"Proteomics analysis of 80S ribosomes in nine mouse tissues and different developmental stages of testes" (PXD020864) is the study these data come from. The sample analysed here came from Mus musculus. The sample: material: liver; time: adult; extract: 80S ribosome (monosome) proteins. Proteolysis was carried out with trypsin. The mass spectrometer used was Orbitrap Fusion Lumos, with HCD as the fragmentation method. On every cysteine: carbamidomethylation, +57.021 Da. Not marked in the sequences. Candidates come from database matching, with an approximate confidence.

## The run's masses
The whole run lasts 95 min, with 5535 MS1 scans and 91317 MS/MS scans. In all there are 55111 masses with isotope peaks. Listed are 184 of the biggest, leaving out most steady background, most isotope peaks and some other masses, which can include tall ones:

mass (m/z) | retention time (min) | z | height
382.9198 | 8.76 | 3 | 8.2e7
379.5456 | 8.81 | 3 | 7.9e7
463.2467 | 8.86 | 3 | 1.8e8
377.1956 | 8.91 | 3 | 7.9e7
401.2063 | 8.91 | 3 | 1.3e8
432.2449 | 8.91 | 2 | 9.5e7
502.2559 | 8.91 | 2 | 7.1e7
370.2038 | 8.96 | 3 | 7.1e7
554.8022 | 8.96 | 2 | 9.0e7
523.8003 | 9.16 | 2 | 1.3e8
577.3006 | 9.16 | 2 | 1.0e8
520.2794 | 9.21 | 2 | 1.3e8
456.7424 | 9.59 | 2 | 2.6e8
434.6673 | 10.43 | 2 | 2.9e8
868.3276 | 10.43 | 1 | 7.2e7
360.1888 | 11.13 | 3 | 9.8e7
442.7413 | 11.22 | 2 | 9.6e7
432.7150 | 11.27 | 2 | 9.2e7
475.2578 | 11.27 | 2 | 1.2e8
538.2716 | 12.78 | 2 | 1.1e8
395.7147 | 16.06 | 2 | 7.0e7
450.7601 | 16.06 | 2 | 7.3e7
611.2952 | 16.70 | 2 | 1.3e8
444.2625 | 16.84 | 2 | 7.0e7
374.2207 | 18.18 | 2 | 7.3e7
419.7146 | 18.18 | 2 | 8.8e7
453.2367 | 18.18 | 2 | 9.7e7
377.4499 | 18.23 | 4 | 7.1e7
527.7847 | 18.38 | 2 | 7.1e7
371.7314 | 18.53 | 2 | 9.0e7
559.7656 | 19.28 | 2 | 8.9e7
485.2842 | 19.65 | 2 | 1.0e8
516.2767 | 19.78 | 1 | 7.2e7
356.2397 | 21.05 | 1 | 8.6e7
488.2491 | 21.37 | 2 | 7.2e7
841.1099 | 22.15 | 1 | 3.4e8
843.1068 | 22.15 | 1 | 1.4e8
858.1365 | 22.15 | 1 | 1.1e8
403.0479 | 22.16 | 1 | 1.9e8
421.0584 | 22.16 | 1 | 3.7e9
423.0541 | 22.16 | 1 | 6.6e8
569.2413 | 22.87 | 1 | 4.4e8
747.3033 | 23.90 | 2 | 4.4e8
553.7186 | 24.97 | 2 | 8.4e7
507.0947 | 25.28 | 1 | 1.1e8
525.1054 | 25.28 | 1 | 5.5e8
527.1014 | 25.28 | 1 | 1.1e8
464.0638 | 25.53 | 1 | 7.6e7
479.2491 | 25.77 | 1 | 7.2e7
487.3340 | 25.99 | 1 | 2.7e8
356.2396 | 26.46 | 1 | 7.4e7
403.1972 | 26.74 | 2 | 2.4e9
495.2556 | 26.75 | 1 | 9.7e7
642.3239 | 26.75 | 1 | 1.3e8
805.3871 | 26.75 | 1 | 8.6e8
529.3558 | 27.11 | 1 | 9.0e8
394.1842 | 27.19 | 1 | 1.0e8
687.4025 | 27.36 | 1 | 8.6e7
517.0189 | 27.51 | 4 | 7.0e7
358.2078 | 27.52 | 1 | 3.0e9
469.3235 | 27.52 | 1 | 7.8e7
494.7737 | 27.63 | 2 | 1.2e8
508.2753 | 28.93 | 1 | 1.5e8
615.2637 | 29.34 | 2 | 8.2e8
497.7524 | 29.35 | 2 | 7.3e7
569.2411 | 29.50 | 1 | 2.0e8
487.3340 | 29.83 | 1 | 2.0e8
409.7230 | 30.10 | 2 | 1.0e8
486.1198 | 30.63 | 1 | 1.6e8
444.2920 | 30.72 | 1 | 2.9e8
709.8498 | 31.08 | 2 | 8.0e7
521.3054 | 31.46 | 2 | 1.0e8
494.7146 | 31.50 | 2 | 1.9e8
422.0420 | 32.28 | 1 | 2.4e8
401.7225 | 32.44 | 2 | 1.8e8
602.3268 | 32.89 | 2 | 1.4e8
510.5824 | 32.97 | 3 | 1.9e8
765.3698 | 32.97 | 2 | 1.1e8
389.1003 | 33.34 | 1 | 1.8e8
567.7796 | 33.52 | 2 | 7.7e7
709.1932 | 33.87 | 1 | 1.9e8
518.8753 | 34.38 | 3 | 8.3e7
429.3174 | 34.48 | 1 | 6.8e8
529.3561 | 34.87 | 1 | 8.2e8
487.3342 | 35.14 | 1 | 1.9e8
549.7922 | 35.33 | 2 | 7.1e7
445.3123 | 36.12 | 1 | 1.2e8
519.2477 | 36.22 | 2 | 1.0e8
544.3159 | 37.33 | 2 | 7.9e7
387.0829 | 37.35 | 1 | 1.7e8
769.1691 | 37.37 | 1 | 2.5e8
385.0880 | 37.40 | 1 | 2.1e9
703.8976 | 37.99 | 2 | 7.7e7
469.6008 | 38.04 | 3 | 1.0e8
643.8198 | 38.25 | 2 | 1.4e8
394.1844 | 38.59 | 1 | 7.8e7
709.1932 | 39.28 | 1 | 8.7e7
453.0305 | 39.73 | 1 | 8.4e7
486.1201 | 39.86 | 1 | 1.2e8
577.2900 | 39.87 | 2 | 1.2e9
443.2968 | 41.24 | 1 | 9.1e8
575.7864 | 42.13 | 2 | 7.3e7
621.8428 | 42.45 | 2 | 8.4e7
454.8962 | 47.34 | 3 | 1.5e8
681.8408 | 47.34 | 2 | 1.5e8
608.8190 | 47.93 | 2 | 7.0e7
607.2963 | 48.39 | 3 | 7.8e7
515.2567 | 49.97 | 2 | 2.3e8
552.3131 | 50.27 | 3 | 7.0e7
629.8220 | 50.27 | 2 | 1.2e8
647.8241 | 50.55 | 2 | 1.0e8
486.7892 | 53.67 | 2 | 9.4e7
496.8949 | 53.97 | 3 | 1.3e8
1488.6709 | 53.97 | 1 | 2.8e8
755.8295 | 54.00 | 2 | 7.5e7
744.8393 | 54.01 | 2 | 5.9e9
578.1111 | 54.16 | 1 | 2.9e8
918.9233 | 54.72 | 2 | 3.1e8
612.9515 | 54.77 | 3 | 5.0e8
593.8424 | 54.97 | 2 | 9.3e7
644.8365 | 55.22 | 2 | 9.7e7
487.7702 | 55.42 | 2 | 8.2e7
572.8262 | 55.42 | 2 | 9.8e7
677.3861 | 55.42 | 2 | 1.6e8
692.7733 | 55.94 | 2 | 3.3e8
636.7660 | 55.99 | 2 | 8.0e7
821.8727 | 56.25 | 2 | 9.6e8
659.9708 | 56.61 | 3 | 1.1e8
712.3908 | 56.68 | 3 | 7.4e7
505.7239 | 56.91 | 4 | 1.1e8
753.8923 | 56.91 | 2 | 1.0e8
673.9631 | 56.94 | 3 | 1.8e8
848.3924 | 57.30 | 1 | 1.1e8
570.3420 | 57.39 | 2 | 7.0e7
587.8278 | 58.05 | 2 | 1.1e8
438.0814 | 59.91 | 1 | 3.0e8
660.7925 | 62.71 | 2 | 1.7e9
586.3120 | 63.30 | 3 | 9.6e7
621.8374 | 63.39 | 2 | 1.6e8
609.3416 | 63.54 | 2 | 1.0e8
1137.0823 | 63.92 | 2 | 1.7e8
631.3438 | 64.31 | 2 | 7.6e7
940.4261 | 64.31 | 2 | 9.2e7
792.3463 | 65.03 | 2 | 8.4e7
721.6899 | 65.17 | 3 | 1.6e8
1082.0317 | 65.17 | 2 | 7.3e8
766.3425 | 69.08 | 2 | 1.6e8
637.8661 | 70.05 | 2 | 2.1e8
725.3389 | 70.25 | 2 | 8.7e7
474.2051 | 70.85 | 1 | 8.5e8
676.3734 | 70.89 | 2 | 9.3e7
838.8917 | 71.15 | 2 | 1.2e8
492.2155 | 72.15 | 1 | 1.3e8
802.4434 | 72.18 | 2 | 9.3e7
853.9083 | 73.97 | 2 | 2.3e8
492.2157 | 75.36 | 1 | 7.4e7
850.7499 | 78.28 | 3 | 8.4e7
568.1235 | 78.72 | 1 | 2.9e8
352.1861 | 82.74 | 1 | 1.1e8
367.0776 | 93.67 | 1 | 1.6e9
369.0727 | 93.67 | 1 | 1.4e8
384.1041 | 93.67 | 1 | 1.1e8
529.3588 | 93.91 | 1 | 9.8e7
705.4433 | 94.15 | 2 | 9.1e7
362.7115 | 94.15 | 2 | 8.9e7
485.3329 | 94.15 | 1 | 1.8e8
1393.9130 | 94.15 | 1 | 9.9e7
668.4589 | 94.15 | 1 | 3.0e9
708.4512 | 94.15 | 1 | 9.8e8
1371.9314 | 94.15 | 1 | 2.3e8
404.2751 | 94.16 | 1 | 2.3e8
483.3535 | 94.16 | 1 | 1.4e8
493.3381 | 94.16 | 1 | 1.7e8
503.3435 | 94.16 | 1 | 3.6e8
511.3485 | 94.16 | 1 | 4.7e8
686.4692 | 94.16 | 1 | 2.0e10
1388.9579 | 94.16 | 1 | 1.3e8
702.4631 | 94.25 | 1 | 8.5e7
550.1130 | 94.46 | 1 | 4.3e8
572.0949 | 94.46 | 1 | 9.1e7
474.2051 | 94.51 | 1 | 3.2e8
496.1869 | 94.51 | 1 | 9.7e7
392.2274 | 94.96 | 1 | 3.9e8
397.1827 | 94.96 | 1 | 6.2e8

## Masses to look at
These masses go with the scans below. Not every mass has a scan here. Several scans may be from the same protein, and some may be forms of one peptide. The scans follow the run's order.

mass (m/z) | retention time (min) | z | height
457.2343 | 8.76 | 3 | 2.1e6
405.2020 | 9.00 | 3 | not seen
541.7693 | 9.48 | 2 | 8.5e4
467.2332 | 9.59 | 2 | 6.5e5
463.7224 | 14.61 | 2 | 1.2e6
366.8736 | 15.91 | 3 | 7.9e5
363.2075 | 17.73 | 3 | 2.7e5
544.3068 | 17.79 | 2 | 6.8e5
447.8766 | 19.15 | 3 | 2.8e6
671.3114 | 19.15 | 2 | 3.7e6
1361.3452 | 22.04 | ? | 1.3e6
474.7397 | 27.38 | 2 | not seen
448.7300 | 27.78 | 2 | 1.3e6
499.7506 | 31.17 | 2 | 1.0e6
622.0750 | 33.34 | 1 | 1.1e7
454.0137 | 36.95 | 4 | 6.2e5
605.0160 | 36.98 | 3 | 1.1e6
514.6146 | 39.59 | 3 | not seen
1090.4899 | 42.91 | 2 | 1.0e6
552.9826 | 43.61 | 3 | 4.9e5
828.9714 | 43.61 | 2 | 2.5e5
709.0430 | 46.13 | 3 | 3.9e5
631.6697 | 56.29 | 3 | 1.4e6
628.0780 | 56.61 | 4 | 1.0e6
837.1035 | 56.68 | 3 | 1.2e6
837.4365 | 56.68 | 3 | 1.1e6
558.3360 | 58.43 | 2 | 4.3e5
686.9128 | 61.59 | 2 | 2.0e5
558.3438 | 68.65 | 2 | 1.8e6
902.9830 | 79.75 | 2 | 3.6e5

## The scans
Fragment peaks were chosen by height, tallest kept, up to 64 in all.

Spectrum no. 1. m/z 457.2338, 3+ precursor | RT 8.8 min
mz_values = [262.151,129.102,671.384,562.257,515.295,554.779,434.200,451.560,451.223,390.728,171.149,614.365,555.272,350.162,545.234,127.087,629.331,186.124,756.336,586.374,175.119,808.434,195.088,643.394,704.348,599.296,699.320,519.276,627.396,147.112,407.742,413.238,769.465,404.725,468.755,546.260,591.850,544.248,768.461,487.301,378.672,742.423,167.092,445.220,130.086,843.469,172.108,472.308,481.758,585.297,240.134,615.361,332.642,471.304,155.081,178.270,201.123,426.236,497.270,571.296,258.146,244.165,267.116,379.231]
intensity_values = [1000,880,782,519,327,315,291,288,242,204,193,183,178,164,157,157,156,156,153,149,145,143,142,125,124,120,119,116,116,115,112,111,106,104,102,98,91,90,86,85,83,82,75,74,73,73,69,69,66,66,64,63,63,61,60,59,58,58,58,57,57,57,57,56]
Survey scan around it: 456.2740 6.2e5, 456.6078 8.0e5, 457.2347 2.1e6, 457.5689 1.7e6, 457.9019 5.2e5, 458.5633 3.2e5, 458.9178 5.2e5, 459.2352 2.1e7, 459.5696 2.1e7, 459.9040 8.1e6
Rank 1: RLSSAVGHQGDSR
Probability correct: 99%
Source protein: ATP-binding cassette sub-family A member 6 (Abca6, Q8K441)
What each peak is: 127.087 is b2-17(2+); 167.092 is GH-28 internal; 175.119 is y1; 195.088 is GH internal; 201.123 is LS internal; 240.134 is SAV-18 internal; 258.146 is SAV internal; 262.151 is y2; 350.162 is y6(2+); 378.672 is y7(2+); 404.725 is b8(2+); 434.200 is y4; 451.560 is precursor-17(3+); 468.755 is b9(2+); 487.301 is a5; 497.270 is b10(2+); 515.295 is b5; 544.248 is y5-18; 545.234 is y5-17; 546.260 is b11-17(2+); 554.779 is b11(2+); 562.257 is y5; 614.365 is b6; 643.394 is a7; 671.384 is b7; 699.320 is y6; 756.336 is y7; 808.434 is b8

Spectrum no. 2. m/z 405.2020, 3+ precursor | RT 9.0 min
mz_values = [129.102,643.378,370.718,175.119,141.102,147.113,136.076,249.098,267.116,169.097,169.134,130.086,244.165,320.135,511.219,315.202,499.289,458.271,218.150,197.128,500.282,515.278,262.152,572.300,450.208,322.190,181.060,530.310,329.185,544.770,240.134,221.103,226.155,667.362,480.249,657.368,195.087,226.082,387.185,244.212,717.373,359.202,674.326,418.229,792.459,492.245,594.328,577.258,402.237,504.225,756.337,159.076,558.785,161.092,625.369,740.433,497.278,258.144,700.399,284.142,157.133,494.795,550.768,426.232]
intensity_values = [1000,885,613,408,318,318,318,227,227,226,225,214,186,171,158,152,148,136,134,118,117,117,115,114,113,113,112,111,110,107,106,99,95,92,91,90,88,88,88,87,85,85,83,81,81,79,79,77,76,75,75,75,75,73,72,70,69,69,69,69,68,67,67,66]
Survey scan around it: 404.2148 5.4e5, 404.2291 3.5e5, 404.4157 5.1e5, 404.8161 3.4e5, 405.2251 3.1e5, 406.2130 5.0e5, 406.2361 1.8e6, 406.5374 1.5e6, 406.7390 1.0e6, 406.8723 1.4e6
Compared with scan 1, this peptide measures about 156.10 Da lighter. The peaks in common include that scan's y1, y2 and y7. Moved by the same mass: that scan's b7 to 515.278 (b6 here).
Rank 1: LSSAVGHQGDSR
Probability correct: 90%
Source protein: ATP-binding cassette sub-family A member 6 (Abca6, Q8K441)
What each peak is: 175.119 is y1; 262.152 is y2; 497.278 is b6-18; 515.278 is b6; 550.768 is y11(2+); 756.337 is y7

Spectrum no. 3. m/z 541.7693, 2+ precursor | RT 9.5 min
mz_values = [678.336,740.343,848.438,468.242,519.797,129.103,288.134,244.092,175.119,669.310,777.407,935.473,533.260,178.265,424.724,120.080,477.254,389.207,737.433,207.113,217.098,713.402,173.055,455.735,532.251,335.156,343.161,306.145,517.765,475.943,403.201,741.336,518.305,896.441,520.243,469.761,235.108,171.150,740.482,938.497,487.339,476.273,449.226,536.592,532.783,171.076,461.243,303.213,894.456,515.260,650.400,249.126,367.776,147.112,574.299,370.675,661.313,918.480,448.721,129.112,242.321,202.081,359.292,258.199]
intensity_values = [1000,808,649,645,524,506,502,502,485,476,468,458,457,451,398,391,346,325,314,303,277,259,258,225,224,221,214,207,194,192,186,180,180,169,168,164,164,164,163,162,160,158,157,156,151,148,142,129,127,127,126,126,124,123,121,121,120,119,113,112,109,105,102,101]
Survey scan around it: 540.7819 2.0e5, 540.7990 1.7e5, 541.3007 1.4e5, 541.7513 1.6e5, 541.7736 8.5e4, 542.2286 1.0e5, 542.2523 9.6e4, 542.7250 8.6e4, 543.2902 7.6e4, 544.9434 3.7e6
Rank 1: FSAVCNTKR
Probability correct: 90%
Source protein: ATP-binding cassette sub-family A member 6 (Abca6, Q8K441)
What each peak is: 120.080 is imm. F; 175.119 is y1; 207.113 is a2; 217.098 is b2-18; 235.108 is b2; 288.134 is b3-18; 303.213 is y2; 306.145 is b3; 389.207 is y6(2+); 424.724 is y7(2+); 468.242 is y8(2+); 518.305 is y4; 533.260 is precursor-17(2+); 661.313 is y5-17; 678.336 is y5; 777.407 is y6; 848.438 is y7; 935.473 is y8

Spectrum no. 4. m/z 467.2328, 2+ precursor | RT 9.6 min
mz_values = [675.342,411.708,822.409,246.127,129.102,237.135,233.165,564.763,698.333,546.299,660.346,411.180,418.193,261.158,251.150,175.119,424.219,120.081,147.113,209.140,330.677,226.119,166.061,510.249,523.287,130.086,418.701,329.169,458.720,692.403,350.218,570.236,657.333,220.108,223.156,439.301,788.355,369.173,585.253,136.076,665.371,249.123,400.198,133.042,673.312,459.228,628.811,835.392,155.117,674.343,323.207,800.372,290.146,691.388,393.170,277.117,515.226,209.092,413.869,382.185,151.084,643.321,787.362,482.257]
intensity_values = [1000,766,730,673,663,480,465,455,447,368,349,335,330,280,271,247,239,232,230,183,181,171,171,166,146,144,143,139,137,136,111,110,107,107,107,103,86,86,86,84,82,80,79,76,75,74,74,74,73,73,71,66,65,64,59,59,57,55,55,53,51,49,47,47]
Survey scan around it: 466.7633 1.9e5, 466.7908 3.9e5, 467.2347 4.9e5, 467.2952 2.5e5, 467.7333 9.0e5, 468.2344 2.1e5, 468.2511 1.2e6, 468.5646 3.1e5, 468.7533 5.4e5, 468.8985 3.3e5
Rank 1: CIHVYNK
Probability correct: 99%
Source protein: Large ribosomal subunit protein uL14m (Mrpl14, Q9D1I6)
What each peak is: 129.102 is y1-18; 130.086 is y1-17; 133.042 is a1; 136.076 is imm. Y; 147.113 is y1; 246.127 is a2; 261.158 is y2; 330.677 is y5(2+); 350.218 is IHV internal; 393.170 is b3-18; 400.198 is HVY internal; 411.180 is b3; 424.219 is y3; 458.720 is precursor-17(2+); 482.257 is a4; 510.249 is b4; 523.287 is y4; 643.321 is y5-17; 660.346 is y5; 673.312 is b5; 787.362 is b6

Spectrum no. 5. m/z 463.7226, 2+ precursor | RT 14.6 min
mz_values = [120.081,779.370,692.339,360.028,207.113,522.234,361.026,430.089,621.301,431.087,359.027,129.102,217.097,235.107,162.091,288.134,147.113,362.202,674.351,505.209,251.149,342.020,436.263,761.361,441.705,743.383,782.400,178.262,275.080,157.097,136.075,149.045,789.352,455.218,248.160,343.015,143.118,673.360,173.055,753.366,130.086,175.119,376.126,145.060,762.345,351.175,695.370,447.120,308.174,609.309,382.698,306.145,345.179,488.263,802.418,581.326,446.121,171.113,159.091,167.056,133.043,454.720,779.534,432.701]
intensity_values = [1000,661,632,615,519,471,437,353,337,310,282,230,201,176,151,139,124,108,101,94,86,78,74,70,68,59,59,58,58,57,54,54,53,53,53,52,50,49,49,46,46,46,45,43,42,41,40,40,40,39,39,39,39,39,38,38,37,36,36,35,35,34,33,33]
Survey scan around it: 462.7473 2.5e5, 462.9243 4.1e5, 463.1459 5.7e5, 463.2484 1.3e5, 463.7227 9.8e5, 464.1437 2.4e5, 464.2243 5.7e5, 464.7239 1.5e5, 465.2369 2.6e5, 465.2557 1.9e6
Against scan 3, the neutral mass is about 156.09 Da lighter. Recurring here: that scan's b2 and b3. Moved by the same mass: that scan's y4 to 362.202 (y3 here), y5 to 522.234 (y4 here), y6 to 621.301 (y5 here), y7 to 692.339 (y6 here), y8 to 779.370 (y7 here).
Rank 1: FSAVCNTK
Probability correct: 99%
Source protein: ATP-binding cassette sub-family A member 6 (Abca6, Q8K441)
What each peak is: 120.081 is imm. F; 129.102 is y1-18; 130.086 is y1-17; 133.043 is imm. C(cam); 143.118 is AV-28 internal; 147.113 is y1; 171.113 is AV internal; 207.113 is a2; 217.097 is b2-18; 235.107 is b2; 248.160 is y2; 275.080 is CN internal; 288.134 is b3-18; 306.145 is b3; 345.179 is y3-17; 362.202 is y3; 376.126 is CNT internal; 454.720 is precursor-18(2+); 505.209 is y4-17; 522.234 is y4; 621.301 is y5; 692.339 is y6; 761.361 is y7-18; 762.345 is y7-17; 779.370 is y7

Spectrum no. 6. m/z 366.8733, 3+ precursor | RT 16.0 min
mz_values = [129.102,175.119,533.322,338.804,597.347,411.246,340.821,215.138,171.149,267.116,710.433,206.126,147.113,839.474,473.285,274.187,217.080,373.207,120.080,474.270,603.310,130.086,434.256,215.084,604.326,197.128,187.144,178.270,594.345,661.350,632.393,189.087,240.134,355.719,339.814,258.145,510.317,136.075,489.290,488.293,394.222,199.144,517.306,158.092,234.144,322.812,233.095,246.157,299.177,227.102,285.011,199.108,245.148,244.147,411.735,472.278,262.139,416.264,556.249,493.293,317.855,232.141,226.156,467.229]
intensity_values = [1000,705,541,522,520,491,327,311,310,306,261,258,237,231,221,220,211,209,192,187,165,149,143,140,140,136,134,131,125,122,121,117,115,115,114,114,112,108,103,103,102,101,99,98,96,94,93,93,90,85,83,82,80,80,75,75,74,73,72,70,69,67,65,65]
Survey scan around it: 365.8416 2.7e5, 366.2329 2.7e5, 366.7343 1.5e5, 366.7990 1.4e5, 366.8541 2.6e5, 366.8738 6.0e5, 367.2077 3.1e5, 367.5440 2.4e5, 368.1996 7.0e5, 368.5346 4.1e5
Rank 1: MKELSVHVR
Probability correct: 98%
Source protein: ATP-binding cassette sub-family A member 6 (Abca6, Q8K441)
What each peak is: 158.092 is y1-17; 175.119 is y1; 206.126 is y3(2+); 274.187 is y2; 299.177 is y5(2+); 355.719 is y6(2+); 394.222 is y3-17; 411.246 is y3; 493.293 is y4-17; 510.317 is y4; 597.347 is y5; 710.433 is y6; 839.474 is y7

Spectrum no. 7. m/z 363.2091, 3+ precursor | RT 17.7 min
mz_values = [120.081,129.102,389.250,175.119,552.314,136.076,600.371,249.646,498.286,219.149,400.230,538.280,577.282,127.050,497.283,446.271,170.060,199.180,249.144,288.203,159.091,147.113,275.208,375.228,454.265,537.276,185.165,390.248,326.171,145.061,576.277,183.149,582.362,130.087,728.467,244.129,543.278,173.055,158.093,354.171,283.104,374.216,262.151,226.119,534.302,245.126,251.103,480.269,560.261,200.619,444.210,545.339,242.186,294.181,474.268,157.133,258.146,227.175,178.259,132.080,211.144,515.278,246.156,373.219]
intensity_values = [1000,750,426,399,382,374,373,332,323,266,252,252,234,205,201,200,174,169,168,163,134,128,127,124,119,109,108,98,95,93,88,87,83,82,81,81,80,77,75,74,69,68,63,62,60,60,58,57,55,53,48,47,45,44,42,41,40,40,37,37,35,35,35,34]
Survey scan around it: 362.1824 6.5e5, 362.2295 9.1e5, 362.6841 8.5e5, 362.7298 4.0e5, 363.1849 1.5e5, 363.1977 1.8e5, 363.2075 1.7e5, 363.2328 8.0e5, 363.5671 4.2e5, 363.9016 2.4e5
Rank 1: KEDAVVAISR
Probability correct: 90%
Source protein: ATP-binding cassette sub-family A member 6 (Abca6, Q8K441)
What each peak is: 158.093 is y1-17; 175.119 is y1; 245.126 is y2-17; 258.146 is b2; 262.151 is y2; 444.210 is b4; 446.271 is y4; 543.278 is b5; 545.339 is y5

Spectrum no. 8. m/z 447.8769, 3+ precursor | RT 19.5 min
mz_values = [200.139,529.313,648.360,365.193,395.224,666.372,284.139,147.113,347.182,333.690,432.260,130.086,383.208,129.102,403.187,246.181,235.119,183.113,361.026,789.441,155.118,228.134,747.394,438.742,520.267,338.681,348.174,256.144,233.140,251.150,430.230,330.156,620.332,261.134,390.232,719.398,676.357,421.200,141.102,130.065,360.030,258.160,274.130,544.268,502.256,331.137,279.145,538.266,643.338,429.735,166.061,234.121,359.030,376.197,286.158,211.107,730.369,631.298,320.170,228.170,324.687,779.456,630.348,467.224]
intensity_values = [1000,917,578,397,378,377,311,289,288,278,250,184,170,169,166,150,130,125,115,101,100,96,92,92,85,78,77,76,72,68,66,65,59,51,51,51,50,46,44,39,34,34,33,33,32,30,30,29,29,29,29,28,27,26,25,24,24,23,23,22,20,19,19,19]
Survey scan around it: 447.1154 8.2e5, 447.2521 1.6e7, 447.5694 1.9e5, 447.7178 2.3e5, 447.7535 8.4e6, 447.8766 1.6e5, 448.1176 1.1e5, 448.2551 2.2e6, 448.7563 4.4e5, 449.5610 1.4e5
Rank 1: ASCDEIKEHPR
Probability correct: 85%
Source protein: Septin-10 (Septin10, Q8C650)
What each peak is: 324.687 is y5-18(2+); 333.690 is y5(2+); 390.232 is y6(2+); 520.267 is y4-18; 648.360 is y5-18; 666.372 is y5; 779.456 is y6
Probable co-eluting peptide: NIHPWVK (2+, m/z 447.25): 147.113 is y1; 228.134 is b2; 246.181 is y2; 365.193 is b3; 432.260 is y3; 529.313 is y4; 747.394 is b6

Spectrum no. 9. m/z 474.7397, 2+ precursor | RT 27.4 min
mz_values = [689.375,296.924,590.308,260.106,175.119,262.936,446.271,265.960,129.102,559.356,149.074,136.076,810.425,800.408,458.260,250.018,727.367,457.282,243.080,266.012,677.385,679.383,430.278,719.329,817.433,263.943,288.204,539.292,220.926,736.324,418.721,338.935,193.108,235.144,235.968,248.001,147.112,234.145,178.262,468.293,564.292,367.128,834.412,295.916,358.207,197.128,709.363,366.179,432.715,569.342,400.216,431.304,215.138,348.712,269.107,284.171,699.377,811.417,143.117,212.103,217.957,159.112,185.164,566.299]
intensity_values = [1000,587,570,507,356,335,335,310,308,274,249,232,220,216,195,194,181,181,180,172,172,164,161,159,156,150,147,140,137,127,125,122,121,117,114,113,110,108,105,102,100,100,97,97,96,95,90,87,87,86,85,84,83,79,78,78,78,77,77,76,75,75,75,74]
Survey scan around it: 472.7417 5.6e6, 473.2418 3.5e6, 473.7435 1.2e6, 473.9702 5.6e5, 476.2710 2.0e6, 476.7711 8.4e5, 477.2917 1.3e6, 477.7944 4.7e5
Rank 1: MQVCAIAR
Probability correct: 99%
Source protein: ATP-binding cassette sub-family A member 6 (Abca6, Q8K441)
What each peak is: 175.119 is y1; 243.080 is b2-17; 260.106 is b2; 430.278 is y4; 590.308 is y5; 689.375 is y6; 800.408 is y7-17; 817.433 is y7

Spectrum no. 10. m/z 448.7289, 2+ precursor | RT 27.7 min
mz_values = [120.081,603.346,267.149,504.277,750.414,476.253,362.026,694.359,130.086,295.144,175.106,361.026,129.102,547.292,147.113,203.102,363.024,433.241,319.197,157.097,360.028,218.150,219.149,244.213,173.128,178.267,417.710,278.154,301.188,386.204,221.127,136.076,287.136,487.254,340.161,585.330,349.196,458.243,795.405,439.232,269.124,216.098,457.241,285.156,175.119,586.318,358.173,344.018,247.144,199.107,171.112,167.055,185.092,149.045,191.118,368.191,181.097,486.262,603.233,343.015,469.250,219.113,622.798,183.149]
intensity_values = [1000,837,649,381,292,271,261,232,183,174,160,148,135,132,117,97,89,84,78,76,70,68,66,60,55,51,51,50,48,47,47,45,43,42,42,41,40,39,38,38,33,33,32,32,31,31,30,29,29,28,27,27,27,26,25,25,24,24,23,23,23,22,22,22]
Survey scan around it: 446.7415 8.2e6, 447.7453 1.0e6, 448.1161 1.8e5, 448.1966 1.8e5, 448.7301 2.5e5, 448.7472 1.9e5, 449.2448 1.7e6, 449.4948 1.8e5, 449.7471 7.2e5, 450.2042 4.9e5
Rank 1: TTFAPTMK
Probability correct: 99%
Source protein: ATP-binding cassette sub-family A member 6 (Abca6, Q8K441)
What each peak is: 120.081 is imm. F; 129.102 is y1-18; 130.086 is y1-17; 147.113 is y1; 175.106 is a2; 185.092 is b2-18; 203.102 is b2; 278.154 is y2; 458.243 is y4-18; 476.253 is y4; 547.292 is y5; 694.359 is y6; 795.405 is y7
Probable co-eluting peptide: FFVANTAK (2+, m/z 449.25): 218.150 is y2; 295.144 is b2; 319.197 is y3; 433.241 is y4; 504.277 is y5; 603.346 is y6; 750.414 is y7

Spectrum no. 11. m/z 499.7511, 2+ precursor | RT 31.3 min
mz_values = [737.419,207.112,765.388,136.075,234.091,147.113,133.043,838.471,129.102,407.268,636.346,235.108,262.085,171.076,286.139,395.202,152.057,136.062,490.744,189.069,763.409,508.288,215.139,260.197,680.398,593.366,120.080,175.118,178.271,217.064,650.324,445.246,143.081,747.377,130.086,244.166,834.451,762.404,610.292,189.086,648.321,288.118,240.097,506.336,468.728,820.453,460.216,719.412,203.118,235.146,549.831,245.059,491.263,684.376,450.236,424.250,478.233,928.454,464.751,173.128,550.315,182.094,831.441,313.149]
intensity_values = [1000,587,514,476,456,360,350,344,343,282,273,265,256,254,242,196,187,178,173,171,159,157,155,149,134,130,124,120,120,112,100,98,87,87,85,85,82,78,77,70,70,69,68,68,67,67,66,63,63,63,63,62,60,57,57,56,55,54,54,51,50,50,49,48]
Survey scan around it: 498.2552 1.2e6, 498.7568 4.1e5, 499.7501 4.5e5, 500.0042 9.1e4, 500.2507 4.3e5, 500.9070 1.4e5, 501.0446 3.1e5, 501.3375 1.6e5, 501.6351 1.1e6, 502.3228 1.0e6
Rank 1: CTGSSVFLK
Probability correct: 99%
Source protein: ATP-binding cassette sub-family A member 6 (Abca6, Q8K441)
What each peak is: 120.080 is imm. F; 129.102 is y1-18; 130.086 is y1-17; 133.043 is a1; 147.113 is y1; 234.091 is a2; 260.197 is y2; 262.085 is b2; 407.268 is y3; 490.744 is precursor-18(2+); 506.336 is y4; 593.366 is y5; 680.398 is y6; 719.412 is y7-18; 737.419 is y7; 820.453 is y8-18; 838.471 is y8
Probable co-eluting peptide: AYEQLGYR (2+, m/z 500.25): 175.118 is y1; 235.108 is b2; 395.202 is y3; 508.288 is y4; 636.346 is y5; 765.388 is y6; 928.454 is y7

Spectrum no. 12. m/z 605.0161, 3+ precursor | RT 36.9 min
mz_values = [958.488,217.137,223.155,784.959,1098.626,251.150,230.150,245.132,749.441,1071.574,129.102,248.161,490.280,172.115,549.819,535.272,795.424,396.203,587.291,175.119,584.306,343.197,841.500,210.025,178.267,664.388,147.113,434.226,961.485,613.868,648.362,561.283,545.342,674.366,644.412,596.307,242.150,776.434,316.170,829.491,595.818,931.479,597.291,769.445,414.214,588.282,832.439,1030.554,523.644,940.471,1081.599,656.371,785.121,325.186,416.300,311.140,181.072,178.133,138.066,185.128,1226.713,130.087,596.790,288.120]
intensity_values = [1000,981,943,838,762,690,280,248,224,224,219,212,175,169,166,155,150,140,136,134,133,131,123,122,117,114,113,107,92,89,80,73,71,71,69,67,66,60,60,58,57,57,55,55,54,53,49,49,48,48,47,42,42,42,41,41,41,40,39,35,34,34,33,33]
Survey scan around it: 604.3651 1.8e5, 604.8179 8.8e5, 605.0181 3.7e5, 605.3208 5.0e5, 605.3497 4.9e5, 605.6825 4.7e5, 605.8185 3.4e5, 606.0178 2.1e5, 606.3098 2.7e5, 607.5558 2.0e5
Rank 1: MIAGITKPTAGQVELKR
Probability correct: 99%
Source protein: ATP-binding cassette sub-family A member 6 (Abca6, Q8K441)
What each peak is: 175.119 is y1; 217.137 is a2; 242.150 is IAG internal; 245.132 is b2; 316.170 is b3; 343.197 is AGIT internal; 416.300 is y3; 523.644 is y15(3+); 545.342 is y4; 549.819 is y10(2+); 613.868 is y11(2+); 644.412 is y5; 664.388 is y12(2+); 749.441 is y14(2+); 784.959 is y15(2+); 829.491 is y7; 841.500 is y16(2+); 1081.599 is y10-17; 1098.626 is y10; 1226.713 is y11
Probable co-eluting peptide: HIYFITGETK (2+, m/z 604.82): 147.113 is y1; 248.161 is y2; 251.150 is b2; 414.214 is b3; 434.226 is y4; 535.272 is y5; 561.283 is b4; 674.366 is b5; 795.424 is y7; 832.439 is b7; 958.488 is y8; 1071.574 is y9

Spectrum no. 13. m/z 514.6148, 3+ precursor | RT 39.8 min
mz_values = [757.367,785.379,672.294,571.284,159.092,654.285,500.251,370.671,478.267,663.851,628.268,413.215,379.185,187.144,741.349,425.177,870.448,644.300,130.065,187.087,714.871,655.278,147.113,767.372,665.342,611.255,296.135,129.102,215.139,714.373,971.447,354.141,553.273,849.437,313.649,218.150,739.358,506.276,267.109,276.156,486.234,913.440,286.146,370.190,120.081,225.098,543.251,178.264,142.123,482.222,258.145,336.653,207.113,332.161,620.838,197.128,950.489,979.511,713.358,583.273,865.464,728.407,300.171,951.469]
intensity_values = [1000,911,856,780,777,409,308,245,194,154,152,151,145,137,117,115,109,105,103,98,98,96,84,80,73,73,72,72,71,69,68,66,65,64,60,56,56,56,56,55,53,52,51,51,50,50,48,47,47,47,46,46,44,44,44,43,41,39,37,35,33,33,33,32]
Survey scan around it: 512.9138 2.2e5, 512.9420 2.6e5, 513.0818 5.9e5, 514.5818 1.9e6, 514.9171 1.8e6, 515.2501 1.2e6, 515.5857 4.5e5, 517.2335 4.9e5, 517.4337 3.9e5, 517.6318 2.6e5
Rank 1: LTSFINHHIPYAK as its M+1 isotope
Probability correct: 90%
Source protein: ATP-binding cassette sub-family A member 6 (Abca6, Q8K441)
What each peak is: 120.081 is imm. F; 129.102 is y1-18; 147.113 is y1; 187.144 is a2; 197.128 is b2-18; 215.139 is b2; 218.150 is y2; 478.267 is y4; 663.851 is y11(2+); 714.373 is y12(2+); 714.871 is y12(2+) 13C; 728.407 is y6; 865.464 is y7; 950.489 is b8; 979.511 is y8

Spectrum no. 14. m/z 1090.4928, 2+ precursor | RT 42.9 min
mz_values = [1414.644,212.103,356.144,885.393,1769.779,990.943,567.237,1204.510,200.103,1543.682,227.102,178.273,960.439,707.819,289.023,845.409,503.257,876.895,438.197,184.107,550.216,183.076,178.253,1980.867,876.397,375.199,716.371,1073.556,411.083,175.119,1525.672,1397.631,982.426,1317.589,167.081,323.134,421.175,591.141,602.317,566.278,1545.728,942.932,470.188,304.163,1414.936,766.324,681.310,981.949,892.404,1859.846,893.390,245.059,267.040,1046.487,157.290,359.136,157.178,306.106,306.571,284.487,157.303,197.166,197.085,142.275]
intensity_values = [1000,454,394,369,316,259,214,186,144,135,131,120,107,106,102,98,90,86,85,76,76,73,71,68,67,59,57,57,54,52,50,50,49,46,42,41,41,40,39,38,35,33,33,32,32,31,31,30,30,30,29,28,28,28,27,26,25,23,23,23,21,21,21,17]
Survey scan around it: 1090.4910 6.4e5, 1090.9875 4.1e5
Rank 1: AQPNPEEPIDEDENVQAER
Probability correct: 99%
Source protein: ATP-binding cassette sub-family A member 6 (Abca6, Q8K441)
What each peak is: 175.119 is y1; 183.076 is b2-17; 184.107 is PN-28 internal; 200.103 is b2; 212.103 is PN internal; 227.102 is PE internal; 304.163 is y2; 356.144 is PEE internal; 375.199 is y3; 438.197 is PNPE internal; 470.188 is NPEE internal; 503.257 is y4; 566.278 is PEEPI internal; 567.237 is PNPEE internal; 602.317 is y5; 681.310 is PEEPID internal; 707.819 is y12(2+); 716.371 is y6; 766.324 is b7; 845.409 is y7; 876.397 is y15-18(2+); 876.895 is y15-17(2+); 885.393 is y15(2+); 960.439 is y8; 981.949 is y17-18(2+); 982.426 is y17-17(2+); 990.943 is y17(2+); 1204.510 is y10; 1317.589 is y11; 1397.631 is y12-17; 1414.644 is y12; 1525.672 is y13-18; 1543.682 is y13; 1769.779 is y15; 1980.867 is y17

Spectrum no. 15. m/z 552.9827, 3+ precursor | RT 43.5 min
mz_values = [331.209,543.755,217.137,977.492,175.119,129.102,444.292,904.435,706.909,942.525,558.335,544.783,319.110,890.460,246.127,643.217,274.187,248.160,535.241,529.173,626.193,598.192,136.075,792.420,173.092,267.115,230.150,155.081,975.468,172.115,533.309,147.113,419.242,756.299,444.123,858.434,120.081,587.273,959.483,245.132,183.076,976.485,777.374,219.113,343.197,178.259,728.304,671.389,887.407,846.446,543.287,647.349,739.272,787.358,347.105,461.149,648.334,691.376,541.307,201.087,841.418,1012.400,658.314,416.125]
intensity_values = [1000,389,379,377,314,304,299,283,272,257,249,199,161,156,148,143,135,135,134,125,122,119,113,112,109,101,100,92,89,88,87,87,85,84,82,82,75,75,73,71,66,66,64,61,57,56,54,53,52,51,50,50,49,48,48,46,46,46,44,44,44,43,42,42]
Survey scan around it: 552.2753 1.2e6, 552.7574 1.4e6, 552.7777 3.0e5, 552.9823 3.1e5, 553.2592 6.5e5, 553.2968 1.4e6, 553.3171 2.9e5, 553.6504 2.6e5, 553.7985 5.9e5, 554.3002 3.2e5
Relative to scan 12, this peptide measures about 156.10 Da lighter. The peaks in common include that scan's b2. Shifted by that mass, divided by the ion's charge: scan 12's y10 to 942.525 (y9 here), y14(2+) to 671.389 (y13(2+) here), y15(2+) to 706.909 (y14(2+) here).
Rank 1: MIAGITKPTAGQVELK
Probability correct: 90%
Source protein: ATP-binding cassette sub-family A member 6 (Abca6, Q8K441)
What each peak is: 129.102 is y1-18; 147.113 is y1; 217.137 is a2; 245.132 is b2; 671.389 is y13(2+); 706.909 is y14(2+); 942.525 is y9
Probable co-eluting peptide: KSLEDWVTK (2+, m/z 553.30): 248.160 is y2; 533.309 is y4; 648.334 is y5; 777.374 is y6; 858.434 is b7; 890.460 is y7; 959.483 is b8; 977.492 is y8

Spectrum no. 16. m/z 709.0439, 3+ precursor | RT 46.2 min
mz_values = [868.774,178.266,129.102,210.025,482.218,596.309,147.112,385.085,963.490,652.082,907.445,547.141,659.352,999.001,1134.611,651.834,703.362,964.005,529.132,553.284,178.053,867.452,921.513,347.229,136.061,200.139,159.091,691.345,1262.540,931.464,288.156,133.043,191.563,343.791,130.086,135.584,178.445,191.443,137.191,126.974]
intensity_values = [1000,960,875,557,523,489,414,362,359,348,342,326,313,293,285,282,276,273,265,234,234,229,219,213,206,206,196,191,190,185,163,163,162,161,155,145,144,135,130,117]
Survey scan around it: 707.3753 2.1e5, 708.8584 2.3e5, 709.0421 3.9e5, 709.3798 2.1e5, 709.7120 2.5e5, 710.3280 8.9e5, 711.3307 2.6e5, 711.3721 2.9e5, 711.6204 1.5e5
Rank 1: KAIGVCPQHNVQFDALTVK
Probability correct: 90%
Source protein: ATP-binding cassette sub-family A member 6 (Abca6, Q8K441)
What each peak is: 129.102 is y1-18; 130.086 is y1-17; 133.043 is imm. C(cam); 147.112 is y1; 200.139 is b2; 347.229 is y3; 553.284 is b10(2+); 703.362 is precursor-17(3+); 921.513 is y8; 931.464 is b17-18(2+); 963.490 is y17(2+); 999.001 is y18(2+); 1134.611 is y10

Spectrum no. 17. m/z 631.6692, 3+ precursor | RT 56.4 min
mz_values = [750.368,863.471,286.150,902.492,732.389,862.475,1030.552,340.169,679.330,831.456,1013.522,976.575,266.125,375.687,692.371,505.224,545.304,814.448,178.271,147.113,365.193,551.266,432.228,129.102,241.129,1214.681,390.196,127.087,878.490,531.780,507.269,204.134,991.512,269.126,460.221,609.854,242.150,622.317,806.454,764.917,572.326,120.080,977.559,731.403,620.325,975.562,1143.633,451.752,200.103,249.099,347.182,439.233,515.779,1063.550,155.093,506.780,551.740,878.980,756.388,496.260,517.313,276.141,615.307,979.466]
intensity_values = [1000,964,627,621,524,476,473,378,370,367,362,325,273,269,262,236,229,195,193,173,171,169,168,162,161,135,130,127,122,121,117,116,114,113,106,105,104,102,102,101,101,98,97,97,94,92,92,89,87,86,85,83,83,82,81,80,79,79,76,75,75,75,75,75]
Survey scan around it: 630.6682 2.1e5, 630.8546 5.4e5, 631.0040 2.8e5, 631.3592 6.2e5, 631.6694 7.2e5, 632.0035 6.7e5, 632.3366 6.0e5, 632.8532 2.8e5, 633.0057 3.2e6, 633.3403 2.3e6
Rank 1: HQVWQAIQAVVKDNEK
Probability correct: 99%
Source protein: ATP-binding cassette sub-family A member 6 (Abca6, Q8K441)
What each peak is: 129.102 is y1-18; 147.113 is y1; 200.103 is QA internal; 242.150 is IQ internal; 249.099 is b2-17; 266.125 is b2; 276.141 is b4(2+); 340.169 is b5(2+); 347.182 is b3-18; 365.193 is b3; 375.687 is b6(2+); 390.196 is y3; 432.228 is b7(2+); 451.752 is y8(2+); 496.260 is b8(2+); 505.224 is y4; 506.780 is y9-18(2+); 507.269 is y9-17(2+); 515.779 is y9(2+); 531.780 is b9(2+); 551.266 is b4; 572.326 is y10(2+); 615.307 is y5-18; 679.330 is b5; 732.389 is y6; 750.368 is b6; 756.388 is y13-17(2+); 764.917 is y13(2+); 814.448 is y14(2+); 831.456 is y7; 902.492 is y8; 991.512 is b8; 1013.522 is y9-17; 1030.552 is y9; 1143.633 is y10; 1214.681 is y11

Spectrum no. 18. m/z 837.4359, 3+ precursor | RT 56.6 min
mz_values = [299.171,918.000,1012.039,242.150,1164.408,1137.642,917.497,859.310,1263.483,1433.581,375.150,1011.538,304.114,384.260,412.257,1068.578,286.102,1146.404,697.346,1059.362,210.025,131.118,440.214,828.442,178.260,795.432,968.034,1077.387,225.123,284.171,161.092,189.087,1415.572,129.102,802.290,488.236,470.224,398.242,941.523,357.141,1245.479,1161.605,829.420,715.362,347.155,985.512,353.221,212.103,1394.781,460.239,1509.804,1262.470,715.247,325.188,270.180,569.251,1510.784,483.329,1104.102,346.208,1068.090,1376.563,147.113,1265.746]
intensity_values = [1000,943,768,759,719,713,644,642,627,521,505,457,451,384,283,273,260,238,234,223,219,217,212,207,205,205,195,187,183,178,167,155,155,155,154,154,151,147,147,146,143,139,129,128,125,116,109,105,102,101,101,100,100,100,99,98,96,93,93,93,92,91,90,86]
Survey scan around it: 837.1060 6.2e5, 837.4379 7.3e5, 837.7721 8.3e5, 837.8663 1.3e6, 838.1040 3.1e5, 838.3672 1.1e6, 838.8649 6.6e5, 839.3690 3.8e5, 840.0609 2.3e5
Rank 1: TSDALSTPNLDEKPVIIASCLHK as its M+1 isotope
Probability correct: 98%
Source protein: ATP-binding cassette sub-family A member 6 (Abca6, Q8K441)
What each peak is: 129.102 is y1-18; 147.113 is y1; 161.092 is a2; 189.087 is b2; 284.171 is y2; 286.102 is b3-18; 304.114 is b3; 325.188 is PNL internal; 347.155 is a4; 357.141 is b4-18; 375.150 is b4; 440.214 is PNLD internal; 460.239 is a5; 470.224 is b5-18; 488.236 is b5; 697.346 is y6-18; 715.362 is y6; 828.442 is y7; 917.497 is y16(2+); 918.000 is y16(2+) 13C; 941.523 is y8; 968.034 is y17(2+); 1011.538 is y18(2+); 1012.039 is y18(2+) 13C; 1068.090 is y19(2+); 1137.642 is y10; 1265.746 is y11; 1394.781 is y12; 1509.804 is y13

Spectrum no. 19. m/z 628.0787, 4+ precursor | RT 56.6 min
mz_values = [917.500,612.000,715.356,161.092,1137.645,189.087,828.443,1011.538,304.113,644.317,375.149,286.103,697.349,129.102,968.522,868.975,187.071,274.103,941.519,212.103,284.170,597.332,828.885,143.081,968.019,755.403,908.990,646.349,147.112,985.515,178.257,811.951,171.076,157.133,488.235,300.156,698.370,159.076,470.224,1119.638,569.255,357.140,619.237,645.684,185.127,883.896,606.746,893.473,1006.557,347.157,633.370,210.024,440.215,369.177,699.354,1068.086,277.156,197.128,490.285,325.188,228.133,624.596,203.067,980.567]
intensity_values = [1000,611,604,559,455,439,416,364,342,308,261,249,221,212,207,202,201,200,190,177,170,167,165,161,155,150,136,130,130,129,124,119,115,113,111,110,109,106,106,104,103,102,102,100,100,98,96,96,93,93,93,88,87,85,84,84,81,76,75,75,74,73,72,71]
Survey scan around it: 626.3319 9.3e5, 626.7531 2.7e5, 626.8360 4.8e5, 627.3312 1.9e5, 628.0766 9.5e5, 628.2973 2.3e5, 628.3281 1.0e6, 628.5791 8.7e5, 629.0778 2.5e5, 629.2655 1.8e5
Rank 1: TSDALSTPNLDEKPVIIASCLHK
Probability correct: 99%
Source protein: ATP-binding cassette sub-family A member 6 (Abca6, Q8K441)
What each peak is: 129.102 is y1-18; 147.112 is y1; 157.133 is AL-28 internal; 159.076 is AS internal; 161.092 is a2; 171.076 is b2-18; 185.127 is AL internal; 187.071 is DA internal; 189.087 is b2; 197.128 is PV internal; 203.067 is SD internal; 212.103 is PN internal; 228.133 is NL internal; 274.103 is SDA internal; 284.170 is y2; 286.103 is b3-18; 300.156 is DAL internal; 304.113 is b3; 325.188 is PNL internal; 347.157 is a4; 357.140 is b4-18; 375.149 is b4; 440.215 is PNLD internal; 470.224 is b5-18; 488.235 is b5; 569.255 is PNLDE internal; 612.000 is y16(3+); 633.370 is y11(2+); 644.317 is y5; 645.684 is y17(3+); 697.349 is y6-18; 715.356 is y6; 755.403 is y13(2+); 811.951 is y14(2+); 828.443 is y7; 868.975 is y15(2+); 908.990 is y16-17(2+); 917.500 is y16(2+); 941.519 is y8; 968.019 is y17(2+); 968.522 is y17(2+) 13C; 1011.538 is y18(2+); 1068.086 is y19(2+); 1119.638 is y10-18; 1137.645 is y10

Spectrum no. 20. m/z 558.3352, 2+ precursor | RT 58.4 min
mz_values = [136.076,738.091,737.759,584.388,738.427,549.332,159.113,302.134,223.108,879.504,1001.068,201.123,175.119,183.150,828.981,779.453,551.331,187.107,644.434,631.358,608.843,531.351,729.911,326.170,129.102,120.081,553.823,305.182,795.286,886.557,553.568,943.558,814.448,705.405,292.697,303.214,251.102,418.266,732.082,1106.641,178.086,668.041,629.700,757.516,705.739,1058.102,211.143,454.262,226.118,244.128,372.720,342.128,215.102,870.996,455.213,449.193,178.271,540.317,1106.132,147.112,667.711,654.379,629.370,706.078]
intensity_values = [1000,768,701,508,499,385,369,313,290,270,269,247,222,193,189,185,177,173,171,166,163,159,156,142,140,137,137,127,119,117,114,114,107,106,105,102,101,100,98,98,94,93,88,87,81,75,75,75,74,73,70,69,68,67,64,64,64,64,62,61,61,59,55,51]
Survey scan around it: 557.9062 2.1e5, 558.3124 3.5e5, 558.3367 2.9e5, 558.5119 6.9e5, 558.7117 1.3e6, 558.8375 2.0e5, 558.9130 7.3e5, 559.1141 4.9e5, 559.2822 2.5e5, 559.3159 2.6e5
Rank 1: QTELLLLGTK
Probability correct: 90%
Source protein: Peroxisomal sarcosine oxidase (Pipox, Q9D826)
What each peak is: 129.102 is y1-18; 147.112 is y1; 305.182 is y3; 342.128 is b3-17; 418.266 is y4; 455.213 is b4-17; 531.351 is y5; 549.332 is precursor-18(2+); 644.434 is y6; 757.516 is y7; 886.557 is y8

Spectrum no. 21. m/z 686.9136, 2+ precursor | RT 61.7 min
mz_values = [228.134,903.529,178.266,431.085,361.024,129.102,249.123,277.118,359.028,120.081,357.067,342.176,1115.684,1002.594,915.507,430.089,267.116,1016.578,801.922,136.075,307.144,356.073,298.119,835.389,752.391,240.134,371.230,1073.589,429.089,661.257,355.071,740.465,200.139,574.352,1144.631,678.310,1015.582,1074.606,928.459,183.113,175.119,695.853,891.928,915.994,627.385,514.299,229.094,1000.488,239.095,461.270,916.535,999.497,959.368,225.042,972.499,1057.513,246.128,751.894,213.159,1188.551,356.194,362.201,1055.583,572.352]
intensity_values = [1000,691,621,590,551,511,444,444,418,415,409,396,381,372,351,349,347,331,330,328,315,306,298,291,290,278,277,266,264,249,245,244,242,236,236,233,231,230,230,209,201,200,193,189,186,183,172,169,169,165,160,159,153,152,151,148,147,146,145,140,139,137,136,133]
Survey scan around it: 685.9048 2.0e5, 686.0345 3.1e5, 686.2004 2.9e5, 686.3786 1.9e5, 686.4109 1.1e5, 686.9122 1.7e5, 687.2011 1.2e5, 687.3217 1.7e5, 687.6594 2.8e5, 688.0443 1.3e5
Rank 1: EKLVYILPLER
Probability correct: 98%
Source protein: ATP-binding cassette sub-family A member 6 (Abca6, Q8K441)
What each peak is: 136.075 is imm. Y; 175.119 is y1; 240.134 is b2-18; 371.230 is b3; 514.299 is y4; 627.385 is y5; 740.465 is y6; 903.529 is y7; 1002.594 is y8; 1115.684 is y9

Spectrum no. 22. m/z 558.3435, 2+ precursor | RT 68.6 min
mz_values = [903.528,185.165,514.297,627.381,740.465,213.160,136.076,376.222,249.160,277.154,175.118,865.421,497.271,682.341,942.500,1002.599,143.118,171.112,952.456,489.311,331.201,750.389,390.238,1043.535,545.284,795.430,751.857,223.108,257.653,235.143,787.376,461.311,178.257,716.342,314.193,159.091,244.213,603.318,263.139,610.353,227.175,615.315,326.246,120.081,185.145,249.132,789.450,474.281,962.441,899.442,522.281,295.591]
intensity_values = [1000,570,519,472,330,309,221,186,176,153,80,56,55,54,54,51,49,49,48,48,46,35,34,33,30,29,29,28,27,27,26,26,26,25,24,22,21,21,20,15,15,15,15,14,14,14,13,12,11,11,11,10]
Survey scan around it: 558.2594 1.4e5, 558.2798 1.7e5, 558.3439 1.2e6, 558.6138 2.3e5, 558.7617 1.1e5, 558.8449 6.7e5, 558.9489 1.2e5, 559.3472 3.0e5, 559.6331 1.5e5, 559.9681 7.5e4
Compared with scan 21, this peptide measures about 257.14 Da lighter. Shared peaks include scan 21's y1, y4, y5, y6, y7 and y8.
Rank 1: LVYILPLER
Probability correct: 99%
Source protein: ATP-binding cassette sub-family A member 6 (Abca6, Q8K441) (or a close relative)
What each peak is: 136.076 is imm. Y; 175.118 is y1; 185.165 is a2; 213.160 is b2; 227.175 is IL internal; 235.143 is VY-28 internal; 249.160 is YI-28 internal; 257.653 is y4(2+); 263.139 is VY internal; 277.154 is YI internal; 314.193 is y5(2+); 376.222 is b3; 390.238 is YIL internal; 461.311 is a4; 489.311 is b4; 497.271 is y4-17; 514.297 is y4; 610.353 is y5-17; 627.381 is y5; 740.465 is y6; 903.528 is y7; 1002.599 is y8
Probable co-eluting peptide: VAASDWTFLHCLPR (3+, m/z 558.28): 171.112 is b2; 545.284 is y4; 682.341 is y5; 795.430 is y6; 942.500 is y7

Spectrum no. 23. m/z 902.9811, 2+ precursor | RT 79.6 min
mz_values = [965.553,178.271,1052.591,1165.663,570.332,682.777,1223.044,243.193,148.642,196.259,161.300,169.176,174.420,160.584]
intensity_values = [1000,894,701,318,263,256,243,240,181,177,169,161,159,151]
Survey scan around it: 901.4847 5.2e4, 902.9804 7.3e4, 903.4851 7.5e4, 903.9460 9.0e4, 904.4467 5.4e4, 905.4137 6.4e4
Rank 1: TDLYFLSPGQLPQGLR
Probability correct: 90%
Source protein: ATP-binding cassette sub-family A member 6 (Abca6, Q8K441)
What each peak is: 570.332 is y5; 965.553 is y9; 1052.591 is y10; 1165.663 is y11

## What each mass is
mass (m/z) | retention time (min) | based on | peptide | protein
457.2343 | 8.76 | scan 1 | RLSSAVGHQGDSR | Abca6
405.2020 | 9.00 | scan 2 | LSSAVGHQGDSR | Abca6
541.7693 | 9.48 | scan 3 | FSAVCNTKR | Abca6
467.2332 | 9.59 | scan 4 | CIHVYNK | Mrpl14
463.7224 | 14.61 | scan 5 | FSAVCNTK | Abca6
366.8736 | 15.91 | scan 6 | MKELSVHVR | Abca6
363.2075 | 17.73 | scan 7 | KEDAVVAISR | Abca6
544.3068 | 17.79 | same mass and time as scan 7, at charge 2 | KEDAVVAISR | Abca6
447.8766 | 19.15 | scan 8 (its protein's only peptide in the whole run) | ASCDEIKEHPR | Septin10 (rests on one peptide)
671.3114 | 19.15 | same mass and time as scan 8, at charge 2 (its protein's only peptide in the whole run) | ASCDEIKEHPR | Septin10 (rests on one peptide)
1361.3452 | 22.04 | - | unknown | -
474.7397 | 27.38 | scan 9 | MQVCAIAR | Abca6
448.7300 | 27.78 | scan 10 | TTFAPTMK | Abca6
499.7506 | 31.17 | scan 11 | CTGSSVFLK | Abca6
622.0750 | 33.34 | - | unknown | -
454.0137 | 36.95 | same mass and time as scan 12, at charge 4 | MIAGITKPTAGQVELKR | Abca6
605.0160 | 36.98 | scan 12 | MIAGITKPTAGQVELKR | Abca6
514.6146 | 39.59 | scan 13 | LTSFINHHIPYAK as its M+1 isotope | Abca6
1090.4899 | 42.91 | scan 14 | AQPNPEEPIDEDENVQAER | Abca6
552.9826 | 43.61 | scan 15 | MIAGITKPTAGQVELK | Abca6
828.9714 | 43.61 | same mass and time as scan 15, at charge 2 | MIAGITKPTAGQVELK | Abca6
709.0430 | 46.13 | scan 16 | KAIGVCPQHNVQFDALTVK | Abca6
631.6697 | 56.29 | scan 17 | HQVWQAIQAVVKDNEK | Abca6
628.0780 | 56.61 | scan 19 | TSDALSTPNLDEKPVIIASCLHK | Abca6
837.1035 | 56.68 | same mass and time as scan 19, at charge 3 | TSDALSTPNLDEKPVIIASCLHK | Abca6
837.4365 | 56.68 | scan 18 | TSDALSTPNLDEKPVIIASCLHK as its M+1 isotope | Abca6
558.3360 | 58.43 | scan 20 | QTELLLLGTK | Pipox
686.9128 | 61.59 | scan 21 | EKLVYILPLER | Abca6
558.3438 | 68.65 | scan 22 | LVYILPLER | Abca6 (or a close relative)
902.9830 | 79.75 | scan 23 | TDLYFLSPGQLPQGLR | Abca6

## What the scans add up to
- Scans 1, 2, 3, 5, 6, 7, 9, 10, 11, 12, 13, 14, 15, 16, 17, 18, 19, 21, 22 and 23: 19 peptides of ATP-binding cassette sub-family A member 6 (Abca6, Q8K441). These scans cover residues 1-9, 93-100, 556-574, 693-701, 723-735, 742-752, 835-842, 889-904, 962-970, 1241-1259, 1262-1284, 1332-1360, 1393-1402 and 1456-1471 of its 1624 residues. 1 of the peptides could also come from a close relative.